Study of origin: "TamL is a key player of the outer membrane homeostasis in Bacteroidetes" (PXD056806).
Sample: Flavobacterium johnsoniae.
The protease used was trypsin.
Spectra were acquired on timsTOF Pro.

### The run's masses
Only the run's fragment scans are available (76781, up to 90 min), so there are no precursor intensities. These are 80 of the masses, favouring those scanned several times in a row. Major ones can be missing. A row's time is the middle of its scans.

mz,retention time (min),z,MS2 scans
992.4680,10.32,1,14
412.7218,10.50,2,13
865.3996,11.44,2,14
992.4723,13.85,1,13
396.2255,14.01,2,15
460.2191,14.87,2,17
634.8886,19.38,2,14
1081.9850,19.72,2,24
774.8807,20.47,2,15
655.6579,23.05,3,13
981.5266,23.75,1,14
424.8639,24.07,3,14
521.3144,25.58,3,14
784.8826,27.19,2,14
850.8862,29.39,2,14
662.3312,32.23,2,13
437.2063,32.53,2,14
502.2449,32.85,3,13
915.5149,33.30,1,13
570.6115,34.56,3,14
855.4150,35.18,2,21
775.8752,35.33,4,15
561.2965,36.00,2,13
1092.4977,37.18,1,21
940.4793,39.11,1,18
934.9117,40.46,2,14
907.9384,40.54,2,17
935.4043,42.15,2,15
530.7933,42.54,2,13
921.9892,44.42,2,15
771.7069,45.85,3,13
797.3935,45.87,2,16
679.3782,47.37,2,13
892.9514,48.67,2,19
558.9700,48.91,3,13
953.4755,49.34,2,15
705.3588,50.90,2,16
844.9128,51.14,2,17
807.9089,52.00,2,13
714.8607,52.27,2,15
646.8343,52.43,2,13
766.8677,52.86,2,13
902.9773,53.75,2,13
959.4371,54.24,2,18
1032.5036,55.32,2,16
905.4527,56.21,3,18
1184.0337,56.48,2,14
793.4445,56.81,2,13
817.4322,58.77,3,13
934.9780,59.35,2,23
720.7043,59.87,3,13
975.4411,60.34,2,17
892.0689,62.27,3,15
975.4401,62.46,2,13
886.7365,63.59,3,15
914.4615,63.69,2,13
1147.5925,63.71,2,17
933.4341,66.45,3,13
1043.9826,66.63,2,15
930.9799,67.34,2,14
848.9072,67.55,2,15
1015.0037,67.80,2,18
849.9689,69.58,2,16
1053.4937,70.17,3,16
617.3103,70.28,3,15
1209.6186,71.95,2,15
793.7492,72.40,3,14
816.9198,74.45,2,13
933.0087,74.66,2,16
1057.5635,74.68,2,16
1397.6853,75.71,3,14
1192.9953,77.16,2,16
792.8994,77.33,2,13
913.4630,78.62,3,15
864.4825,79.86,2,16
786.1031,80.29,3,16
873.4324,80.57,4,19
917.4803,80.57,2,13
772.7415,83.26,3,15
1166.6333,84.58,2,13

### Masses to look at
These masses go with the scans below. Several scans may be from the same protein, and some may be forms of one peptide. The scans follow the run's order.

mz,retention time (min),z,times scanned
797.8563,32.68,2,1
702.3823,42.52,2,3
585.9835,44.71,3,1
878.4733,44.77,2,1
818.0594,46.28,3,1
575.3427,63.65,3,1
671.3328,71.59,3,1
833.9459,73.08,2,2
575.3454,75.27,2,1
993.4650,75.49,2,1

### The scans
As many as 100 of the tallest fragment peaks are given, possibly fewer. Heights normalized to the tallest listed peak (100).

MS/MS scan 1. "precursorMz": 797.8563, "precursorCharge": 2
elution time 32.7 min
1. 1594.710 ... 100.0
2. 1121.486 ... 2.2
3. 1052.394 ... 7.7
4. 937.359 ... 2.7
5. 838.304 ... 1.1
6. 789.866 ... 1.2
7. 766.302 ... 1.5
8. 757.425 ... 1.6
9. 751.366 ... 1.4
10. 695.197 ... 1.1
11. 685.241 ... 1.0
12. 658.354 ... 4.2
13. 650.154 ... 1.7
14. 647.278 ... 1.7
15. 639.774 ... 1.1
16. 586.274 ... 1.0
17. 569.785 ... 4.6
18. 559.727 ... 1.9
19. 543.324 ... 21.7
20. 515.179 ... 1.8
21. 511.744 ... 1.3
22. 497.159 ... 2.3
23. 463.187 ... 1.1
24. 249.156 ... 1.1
Top candidate: [-17.0265]-QSGSDGADHVDPASLR, good
Marked peaks: 497.159 b6-H2O; 515.179 b6; 543.324 y5; 658.354 y6; 757.425 y7; 838.304 b9; 937.359 b10; 1052.394 b11; 1594.710 parent

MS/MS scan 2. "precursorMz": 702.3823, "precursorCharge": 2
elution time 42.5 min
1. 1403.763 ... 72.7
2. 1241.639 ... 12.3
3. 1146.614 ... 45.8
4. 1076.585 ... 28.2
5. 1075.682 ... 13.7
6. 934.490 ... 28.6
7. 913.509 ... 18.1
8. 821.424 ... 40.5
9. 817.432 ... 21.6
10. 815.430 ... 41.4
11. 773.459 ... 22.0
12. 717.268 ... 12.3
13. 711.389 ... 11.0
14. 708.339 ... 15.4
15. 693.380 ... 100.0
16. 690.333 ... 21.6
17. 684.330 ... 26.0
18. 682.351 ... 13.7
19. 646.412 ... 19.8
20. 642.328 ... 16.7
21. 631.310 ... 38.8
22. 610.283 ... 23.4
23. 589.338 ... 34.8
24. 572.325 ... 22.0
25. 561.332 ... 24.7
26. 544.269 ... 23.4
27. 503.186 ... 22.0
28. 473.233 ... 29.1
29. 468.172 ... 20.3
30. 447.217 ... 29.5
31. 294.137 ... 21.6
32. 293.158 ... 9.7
Top candidate: EKAFLLASAPDNK, good
Marked peaks: 473.233 y4; 544.269 y5; 589.338 b5; 631.310 y6; 684.330 y7-H2O; 693.380 parent-H2O++; 773.459 b7; 815.430 y8; 913.509 b9-H2O; 1146.614 y11; 1403.763 parent

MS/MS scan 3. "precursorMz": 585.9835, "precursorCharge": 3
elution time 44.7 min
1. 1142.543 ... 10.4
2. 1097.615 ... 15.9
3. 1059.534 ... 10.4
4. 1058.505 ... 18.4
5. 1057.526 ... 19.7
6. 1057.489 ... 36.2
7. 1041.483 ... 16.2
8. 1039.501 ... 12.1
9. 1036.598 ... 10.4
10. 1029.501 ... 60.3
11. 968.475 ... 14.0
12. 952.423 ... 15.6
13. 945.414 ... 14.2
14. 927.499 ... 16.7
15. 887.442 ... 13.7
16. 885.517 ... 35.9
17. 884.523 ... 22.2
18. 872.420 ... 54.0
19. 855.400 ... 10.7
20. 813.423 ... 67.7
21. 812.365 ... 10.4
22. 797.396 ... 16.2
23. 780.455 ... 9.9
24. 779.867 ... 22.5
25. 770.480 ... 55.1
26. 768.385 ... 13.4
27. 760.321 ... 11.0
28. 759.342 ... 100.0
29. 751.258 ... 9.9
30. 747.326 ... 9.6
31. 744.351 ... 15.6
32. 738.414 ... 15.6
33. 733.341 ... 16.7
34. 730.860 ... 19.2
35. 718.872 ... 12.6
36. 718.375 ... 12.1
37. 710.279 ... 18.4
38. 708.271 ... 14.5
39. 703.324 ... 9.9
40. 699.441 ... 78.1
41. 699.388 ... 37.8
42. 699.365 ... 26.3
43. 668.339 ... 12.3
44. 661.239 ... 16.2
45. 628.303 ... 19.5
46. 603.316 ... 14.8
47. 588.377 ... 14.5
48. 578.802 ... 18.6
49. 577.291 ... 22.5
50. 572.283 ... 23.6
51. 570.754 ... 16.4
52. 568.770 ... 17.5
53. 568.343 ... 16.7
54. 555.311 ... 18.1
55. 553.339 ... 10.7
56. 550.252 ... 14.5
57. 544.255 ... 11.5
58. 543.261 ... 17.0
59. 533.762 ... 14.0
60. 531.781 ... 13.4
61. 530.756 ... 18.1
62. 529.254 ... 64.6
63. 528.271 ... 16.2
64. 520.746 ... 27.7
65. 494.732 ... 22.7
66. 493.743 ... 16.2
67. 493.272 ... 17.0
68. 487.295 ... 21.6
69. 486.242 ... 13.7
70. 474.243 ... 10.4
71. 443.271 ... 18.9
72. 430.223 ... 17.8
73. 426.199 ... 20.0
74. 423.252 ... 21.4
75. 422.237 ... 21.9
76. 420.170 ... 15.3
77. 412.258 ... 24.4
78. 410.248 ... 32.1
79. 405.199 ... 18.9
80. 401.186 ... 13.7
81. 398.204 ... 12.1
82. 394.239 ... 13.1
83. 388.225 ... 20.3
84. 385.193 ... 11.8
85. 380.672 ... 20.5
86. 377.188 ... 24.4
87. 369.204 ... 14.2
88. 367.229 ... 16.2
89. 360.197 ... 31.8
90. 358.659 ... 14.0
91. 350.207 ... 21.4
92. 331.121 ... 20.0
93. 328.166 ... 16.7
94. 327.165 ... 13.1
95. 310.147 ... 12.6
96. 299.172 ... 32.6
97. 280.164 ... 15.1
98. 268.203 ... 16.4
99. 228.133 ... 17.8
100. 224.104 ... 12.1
Top candidate: GRGNTGTDLNAIPAASIK, good
Marked peaks: 299.172 internal LNA; 327.165 internal PAAS; 385.193 b4; 412.258 internal LNAI; 486.242 b5; 493.743 b10++; 520.746 b11-NH3++; 529.254 b11++; 543.261 b6; 568.343 y6-H2O; 577.291 b12-NH3++; 699.441 y7; 759.342 b8; 770.480 y8; 855.400 b9-NH3; 872.420 b9; 884.523 y9; 1029.501 a11; 1039.501 b11-H2O; 1057.489 b11

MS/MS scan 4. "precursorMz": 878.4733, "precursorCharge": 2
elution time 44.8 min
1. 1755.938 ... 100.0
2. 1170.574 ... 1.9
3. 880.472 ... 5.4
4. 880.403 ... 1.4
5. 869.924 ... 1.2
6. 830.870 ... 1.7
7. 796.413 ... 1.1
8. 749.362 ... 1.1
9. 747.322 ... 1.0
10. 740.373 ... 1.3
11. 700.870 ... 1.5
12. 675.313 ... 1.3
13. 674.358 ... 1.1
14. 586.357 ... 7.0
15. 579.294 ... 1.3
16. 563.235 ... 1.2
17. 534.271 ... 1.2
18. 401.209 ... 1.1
Top candidate: GRGNTGTDLNAIPAASIK, tentative
Marked peaks: 586.357 y6; 740.373 b16-NH3++; 796.413 b17-H2O++; 1170.574 b12; 1755.938 parent

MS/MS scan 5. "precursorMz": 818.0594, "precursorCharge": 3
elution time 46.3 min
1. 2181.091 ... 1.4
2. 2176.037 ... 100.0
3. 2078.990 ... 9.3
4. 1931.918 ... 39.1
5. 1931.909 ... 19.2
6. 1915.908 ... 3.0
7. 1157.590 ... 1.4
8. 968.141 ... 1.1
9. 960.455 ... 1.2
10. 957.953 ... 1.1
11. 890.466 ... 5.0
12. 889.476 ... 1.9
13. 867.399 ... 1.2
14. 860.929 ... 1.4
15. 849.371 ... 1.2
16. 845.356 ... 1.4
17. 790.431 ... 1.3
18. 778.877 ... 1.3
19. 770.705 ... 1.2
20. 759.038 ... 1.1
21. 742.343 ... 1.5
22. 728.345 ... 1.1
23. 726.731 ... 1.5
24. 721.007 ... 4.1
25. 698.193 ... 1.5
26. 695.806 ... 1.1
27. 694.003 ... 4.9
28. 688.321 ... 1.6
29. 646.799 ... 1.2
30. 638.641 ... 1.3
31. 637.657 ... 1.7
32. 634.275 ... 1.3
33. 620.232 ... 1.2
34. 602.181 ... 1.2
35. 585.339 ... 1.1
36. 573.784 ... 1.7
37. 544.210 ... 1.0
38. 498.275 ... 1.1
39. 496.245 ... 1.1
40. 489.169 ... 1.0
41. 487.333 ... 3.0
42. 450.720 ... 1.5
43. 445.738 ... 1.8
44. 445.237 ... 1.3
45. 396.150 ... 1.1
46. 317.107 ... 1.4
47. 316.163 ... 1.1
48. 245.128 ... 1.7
Top candidate: unassigned

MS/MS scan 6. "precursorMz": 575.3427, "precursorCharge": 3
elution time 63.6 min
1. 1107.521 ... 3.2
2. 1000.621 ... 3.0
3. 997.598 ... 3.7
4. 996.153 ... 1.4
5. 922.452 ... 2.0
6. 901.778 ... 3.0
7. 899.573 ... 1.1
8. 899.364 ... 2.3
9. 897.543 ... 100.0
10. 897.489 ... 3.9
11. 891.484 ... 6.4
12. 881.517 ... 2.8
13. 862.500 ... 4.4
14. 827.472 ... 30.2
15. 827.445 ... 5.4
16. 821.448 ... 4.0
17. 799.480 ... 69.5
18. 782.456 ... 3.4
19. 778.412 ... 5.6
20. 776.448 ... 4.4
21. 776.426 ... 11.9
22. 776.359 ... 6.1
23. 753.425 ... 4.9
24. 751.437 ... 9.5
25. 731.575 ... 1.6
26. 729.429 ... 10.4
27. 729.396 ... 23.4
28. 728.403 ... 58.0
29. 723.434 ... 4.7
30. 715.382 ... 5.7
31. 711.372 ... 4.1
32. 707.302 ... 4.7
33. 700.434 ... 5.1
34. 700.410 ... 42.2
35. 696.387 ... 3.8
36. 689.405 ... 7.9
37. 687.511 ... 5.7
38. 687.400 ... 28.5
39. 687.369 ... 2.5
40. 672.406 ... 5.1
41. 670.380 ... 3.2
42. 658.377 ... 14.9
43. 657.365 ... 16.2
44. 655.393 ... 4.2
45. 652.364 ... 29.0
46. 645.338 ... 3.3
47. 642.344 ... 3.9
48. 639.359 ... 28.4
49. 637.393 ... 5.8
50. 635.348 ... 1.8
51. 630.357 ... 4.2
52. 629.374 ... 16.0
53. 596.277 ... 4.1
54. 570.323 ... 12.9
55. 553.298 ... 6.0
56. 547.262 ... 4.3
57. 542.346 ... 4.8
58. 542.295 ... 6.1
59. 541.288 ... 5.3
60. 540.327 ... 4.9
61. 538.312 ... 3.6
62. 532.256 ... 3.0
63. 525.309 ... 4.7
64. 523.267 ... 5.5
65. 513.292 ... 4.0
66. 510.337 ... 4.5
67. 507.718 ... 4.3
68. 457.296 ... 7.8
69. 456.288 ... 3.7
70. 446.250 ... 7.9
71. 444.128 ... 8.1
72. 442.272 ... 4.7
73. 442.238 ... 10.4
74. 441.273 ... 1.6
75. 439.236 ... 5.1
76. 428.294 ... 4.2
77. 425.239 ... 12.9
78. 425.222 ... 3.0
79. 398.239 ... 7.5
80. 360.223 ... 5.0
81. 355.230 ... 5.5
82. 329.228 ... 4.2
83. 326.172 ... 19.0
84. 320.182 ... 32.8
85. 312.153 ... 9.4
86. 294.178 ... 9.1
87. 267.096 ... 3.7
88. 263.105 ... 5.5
Top candidate: RTVVNSAVPIDVINVK, good
Marked peaks: 320.182 b6-H2O++; 326.172 internal PID; 329.228 a3; 360.223 y3; 425.239 internal VPID; 428.294 a4; 456.288 b4; 629.374 a6; 639.359 b6-H2O; 652.364 internal PIDVIN; 657.365 b6; 670.380 y6-NH3; 687.400 y6; 700.410 a7; 711.372 b7-NH3; 728.403 b7; 799.480 a8; 827.472 b8; 862.500 parent++; 897.543 y8

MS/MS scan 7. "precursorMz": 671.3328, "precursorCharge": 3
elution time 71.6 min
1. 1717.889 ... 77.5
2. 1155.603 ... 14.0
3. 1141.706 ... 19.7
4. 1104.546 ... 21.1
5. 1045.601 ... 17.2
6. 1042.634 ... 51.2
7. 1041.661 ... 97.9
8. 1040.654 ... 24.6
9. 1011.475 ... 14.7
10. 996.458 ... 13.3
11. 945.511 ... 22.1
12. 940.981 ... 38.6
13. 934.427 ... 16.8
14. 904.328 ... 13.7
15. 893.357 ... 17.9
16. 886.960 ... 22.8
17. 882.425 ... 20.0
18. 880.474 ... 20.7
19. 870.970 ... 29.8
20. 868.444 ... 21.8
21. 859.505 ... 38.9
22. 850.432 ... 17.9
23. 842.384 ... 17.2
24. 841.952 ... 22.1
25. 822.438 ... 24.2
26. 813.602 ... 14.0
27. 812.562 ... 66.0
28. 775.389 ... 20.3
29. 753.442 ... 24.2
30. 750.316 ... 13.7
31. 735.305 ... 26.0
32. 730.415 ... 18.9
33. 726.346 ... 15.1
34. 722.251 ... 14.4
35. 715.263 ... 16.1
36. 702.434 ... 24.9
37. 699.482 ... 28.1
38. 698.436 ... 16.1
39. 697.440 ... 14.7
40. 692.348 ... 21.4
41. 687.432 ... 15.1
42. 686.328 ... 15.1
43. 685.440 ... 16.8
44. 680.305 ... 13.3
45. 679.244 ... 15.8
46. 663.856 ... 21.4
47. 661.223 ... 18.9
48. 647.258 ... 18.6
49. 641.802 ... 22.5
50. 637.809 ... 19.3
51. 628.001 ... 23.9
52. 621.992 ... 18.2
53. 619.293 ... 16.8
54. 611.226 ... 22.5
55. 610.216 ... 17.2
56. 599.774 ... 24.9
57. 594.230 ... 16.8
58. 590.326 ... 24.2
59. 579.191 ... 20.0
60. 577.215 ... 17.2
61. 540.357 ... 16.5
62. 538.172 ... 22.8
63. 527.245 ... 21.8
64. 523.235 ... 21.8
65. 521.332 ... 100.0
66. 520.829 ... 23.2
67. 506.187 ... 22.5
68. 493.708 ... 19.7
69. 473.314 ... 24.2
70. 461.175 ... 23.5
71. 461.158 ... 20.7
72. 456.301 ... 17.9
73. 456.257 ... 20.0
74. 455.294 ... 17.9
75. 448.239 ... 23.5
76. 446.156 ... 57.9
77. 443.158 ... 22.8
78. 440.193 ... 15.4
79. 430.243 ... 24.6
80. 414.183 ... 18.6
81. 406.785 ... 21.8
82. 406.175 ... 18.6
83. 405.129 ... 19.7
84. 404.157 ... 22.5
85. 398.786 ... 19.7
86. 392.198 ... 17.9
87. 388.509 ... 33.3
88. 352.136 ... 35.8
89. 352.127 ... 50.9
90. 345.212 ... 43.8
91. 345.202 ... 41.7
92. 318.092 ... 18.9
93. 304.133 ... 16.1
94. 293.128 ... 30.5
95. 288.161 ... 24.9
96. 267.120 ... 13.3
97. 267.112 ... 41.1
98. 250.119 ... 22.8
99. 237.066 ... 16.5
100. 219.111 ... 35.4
Top candidate: MYGDSDAMTPMIILKPTK, firm
Marked peaks: 267.120 a2; 345.212 y3; 352.136 b3; 406.785 y7++; 455.294 y4-H2O; 473.314 y4; 520.829 y9++; 699.482 y6; 722.251 b7-H2O; 812.562 y7; 850.432 y16-H2O++; 940.981 y17++; 1040.654 y9; 1141.706 y10; 1717.889 y16

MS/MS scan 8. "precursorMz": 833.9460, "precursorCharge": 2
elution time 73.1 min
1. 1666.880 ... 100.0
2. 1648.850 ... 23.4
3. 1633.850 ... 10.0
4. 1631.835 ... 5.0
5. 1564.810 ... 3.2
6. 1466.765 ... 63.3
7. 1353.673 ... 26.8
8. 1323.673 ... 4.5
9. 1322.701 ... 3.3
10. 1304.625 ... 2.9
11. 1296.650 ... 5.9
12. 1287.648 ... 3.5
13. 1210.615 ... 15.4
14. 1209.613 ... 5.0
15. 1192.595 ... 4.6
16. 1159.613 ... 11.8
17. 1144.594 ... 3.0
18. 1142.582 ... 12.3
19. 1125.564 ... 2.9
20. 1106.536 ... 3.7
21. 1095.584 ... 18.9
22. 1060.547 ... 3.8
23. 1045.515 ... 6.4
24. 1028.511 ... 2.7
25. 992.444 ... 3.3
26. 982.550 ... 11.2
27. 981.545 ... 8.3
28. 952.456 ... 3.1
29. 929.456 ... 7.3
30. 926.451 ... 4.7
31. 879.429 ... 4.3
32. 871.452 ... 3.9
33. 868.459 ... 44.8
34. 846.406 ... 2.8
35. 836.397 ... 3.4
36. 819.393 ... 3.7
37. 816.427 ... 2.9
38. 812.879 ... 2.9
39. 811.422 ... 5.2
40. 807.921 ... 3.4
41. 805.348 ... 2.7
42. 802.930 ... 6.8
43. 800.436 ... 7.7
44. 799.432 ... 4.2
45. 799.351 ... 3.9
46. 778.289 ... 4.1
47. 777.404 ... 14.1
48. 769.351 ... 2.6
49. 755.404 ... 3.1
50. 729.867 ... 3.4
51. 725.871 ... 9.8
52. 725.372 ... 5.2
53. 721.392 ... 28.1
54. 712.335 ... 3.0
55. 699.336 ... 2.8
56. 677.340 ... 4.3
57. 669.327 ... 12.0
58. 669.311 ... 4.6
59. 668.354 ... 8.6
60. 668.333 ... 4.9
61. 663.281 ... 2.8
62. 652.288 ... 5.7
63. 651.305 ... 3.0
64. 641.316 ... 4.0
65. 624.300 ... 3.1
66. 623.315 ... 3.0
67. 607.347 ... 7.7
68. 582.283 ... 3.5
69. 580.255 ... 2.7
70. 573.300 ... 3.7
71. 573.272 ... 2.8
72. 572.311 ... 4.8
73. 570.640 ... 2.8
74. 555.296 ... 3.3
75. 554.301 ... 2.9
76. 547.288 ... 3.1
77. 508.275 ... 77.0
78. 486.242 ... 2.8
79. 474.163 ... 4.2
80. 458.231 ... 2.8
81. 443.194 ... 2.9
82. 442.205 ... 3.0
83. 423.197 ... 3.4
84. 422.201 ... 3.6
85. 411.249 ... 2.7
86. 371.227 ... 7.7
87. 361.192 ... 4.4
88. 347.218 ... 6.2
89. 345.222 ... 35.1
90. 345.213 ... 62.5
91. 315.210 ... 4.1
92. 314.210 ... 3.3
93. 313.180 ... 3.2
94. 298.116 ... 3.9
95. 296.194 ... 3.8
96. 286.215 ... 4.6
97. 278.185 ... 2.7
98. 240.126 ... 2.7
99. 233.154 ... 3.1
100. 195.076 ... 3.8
Top candidate: LSIGSNNLFNVYPTK, firm
Marked peaks: 286.215 a3; 296.194 b3-H2O; 314.210 b3; 345.213 y3; 371.227 b4; 508.275 y4; 554.301 b6-H2O; 572.311 b6; 607.347 y5; 668.333 b7-H2O; 669.327 b7-NH3; 677.340 y12++; 721.392 y6; 725.372 y13-NH3++; 777.404 y14++; 799.432 b8; 868.459 y7; 929.456 b9-NH3; 981.545 y8; 1060.547 b10; 1095.584 y9; 1142.582 b11-NH3; 1159.613 b11; 1192.595 y10-NH3; 1209.613 y10; 1296.650 y11; 1353.673 y12; 1466.765 y13; 1666.880 parent

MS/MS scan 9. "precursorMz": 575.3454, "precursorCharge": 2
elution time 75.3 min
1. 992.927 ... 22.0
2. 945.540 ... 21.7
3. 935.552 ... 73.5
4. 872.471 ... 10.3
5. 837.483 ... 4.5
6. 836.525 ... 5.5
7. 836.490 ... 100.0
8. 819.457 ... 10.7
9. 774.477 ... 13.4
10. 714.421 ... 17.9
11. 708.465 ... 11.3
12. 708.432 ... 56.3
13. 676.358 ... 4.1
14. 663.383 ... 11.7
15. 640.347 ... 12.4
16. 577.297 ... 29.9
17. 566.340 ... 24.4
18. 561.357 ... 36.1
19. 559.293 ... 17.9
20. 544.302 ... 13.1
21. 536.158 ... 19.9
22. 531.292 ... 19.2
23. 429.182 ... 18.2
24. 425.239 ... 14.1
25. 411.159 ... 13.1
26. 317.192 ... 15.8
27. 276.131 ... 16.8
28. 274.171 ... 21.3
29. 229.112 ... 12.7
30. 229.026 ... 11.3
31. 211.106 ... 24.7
Top candidate: TLVQFTSLLK, good
Marked peaks: 425.239 b4-NH3; 561.357 y5; 566.340 parent-H2O++; 708.432 y6; 819.457 y7-NH3; 836.490 y7; 872.471 b8-H2O; 935.552 y8

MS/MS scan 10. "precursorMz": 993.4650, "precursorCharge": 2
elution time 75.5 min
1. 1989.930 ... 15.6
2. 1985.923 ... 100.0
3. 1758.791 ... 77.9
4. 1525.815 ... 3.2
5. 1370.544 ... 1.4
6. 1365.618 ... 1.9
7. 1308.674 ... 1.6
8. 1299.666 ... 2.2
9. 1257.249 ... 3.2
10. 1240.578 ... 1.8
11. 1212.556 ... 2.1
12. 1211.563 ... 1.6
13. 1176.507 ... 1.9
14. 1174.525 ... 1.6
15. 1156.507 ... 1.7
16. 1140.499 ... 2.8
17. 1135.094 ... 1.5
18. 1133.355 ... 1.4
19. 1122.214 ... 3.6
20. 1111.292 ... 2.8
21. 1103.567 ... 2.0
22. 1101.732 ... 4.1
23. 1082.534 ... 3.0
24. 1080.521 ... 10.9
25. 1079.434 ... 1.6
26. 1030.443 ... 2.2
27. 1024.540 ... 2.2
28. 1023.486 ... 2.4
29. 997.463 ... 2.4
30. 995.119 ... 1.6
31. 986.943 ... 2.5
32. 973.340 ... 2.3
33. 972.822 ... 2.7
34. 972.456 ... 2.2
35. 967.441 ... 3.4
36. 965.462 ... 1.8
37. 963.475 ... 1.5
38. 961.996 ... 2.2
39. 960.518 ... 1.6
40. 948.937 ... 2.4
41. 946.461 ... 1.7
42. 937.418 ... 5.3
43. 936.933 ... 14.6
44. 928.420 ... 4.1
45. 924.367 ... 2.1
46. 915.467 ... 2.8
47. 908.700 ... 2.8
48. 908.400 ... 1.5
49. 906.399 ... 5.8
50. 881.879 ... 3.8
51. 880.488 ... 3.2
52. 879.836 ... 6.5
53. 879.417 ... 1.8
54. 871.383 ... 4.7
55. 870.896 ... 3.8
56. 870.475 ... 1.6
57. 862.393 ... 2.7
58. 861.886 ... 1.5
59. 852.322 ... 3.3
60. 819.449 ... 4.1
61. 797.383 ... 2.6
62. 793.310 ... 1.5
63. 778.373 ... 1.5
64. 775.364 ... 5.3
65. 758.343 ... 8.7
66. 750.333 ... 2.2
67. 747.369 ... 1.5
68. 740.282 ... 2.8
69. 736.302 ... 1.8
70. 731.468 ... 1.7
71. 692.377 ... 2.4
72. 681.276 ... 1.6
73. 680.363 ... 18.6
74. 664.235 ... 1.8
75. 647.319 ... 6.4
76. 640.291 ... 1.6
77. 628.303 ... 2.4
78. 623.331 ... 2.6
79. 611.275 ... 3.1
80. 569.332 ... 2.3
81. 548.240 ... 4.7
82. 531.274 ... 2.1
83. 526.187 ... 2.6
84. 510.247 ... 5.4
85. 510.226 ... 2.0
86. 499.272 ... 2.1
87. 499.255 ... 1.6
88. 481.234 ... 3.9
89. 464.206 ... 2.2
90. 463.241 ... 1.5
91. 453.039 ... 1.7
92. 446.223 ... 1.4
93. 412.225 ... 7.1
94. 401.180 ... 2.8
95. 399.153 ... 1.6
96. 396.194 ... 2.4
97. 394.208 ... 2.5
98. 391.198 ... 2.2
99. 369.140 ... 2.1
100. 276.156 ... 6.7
Top candidate: INPSSFEMGDIDGLSFEK, firm
Marked peaks: 276.156 y2; 394.208 b4-H2O; 412.225 b4; 481.234 b5-H2O; 499.255 b5; 510.247 y4; 548.240 internal PSSFE; 623.331 y5; 628.303 b6-H2O; 680.363 y6; 747.369 a7; 758.343 b7-NH3; 775.364 b7; 778.373 y7-NH3; 870.896 y16-H2O++; 871.383 y16-NH3++; 906.399 b8; 928.420 y17-NH3++; 936.933 y17++; 1023.486 y9; 1080.521 y10; 1174.525 b11-NH3; 1211.563 y11; 1758.791 y16; 1985.923 parent

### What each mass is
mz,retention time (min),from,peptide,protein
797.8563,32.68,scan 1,[-17.0265]-QSGSDGADHVDPASLR,Iron complex outermembrane recepter protein (A0A1M5P2F0)
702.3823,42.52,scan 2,EKAFLLASAPDNK,Iron complex outermembrane recepter protein (A0A1M5P2F0)
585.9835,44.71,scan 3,GRGNTGTDLNAIPAASIK,Iron complex outermembrane recepter protein (A0A1M5P2F0)
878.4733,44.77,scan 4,GRGNTGTDLNAIPAASIK (uncertain),"Iron complex outermembrane recepter protein (A0A1M5P2F0), if the peptide is right"
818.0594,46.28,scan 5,not assigned,-
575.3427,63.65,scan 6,RTVVNSAVPIDVINVK,Iron complex outermembrane recepter protein (A0A1M5P2F0)
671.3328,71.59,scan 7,MYGDSDAMTPMIILKPTK,Putative ABC transport system permease protein (A0A1M6QUW8)
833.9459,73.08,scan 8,LSIGSNNLFNVYPTK,Iron complex outermembrane recepter protein (A0A1M5P2F0)
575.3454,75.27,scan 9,TLVQFTSLLK,KAP P-loop domain protein (A5FDT3)
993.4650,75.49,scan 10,INPSSFEMGDIDGLSFEK,Putative ABC transport system permease protein (A0A1M6QUW8)

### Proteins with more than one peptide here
- Scans 1, 2, 3, 6 and 8: 5 peptides of Iron complex outermembrane recepter protein (SAMN05444388_105210, A0A1M5P2F0). These scans cover residues 150-165, 192-207, 236-253, 813-825 and 881-895 of its 928 residues. Scan 4 may belong here too.
- Scans 7 and 10: 2 peptides of Putative ABC transport system permease protein (SAMN05444388_101482, A0A1M6QUW8). These scans cover residues 130-147 and 223-240 of its 415 residues.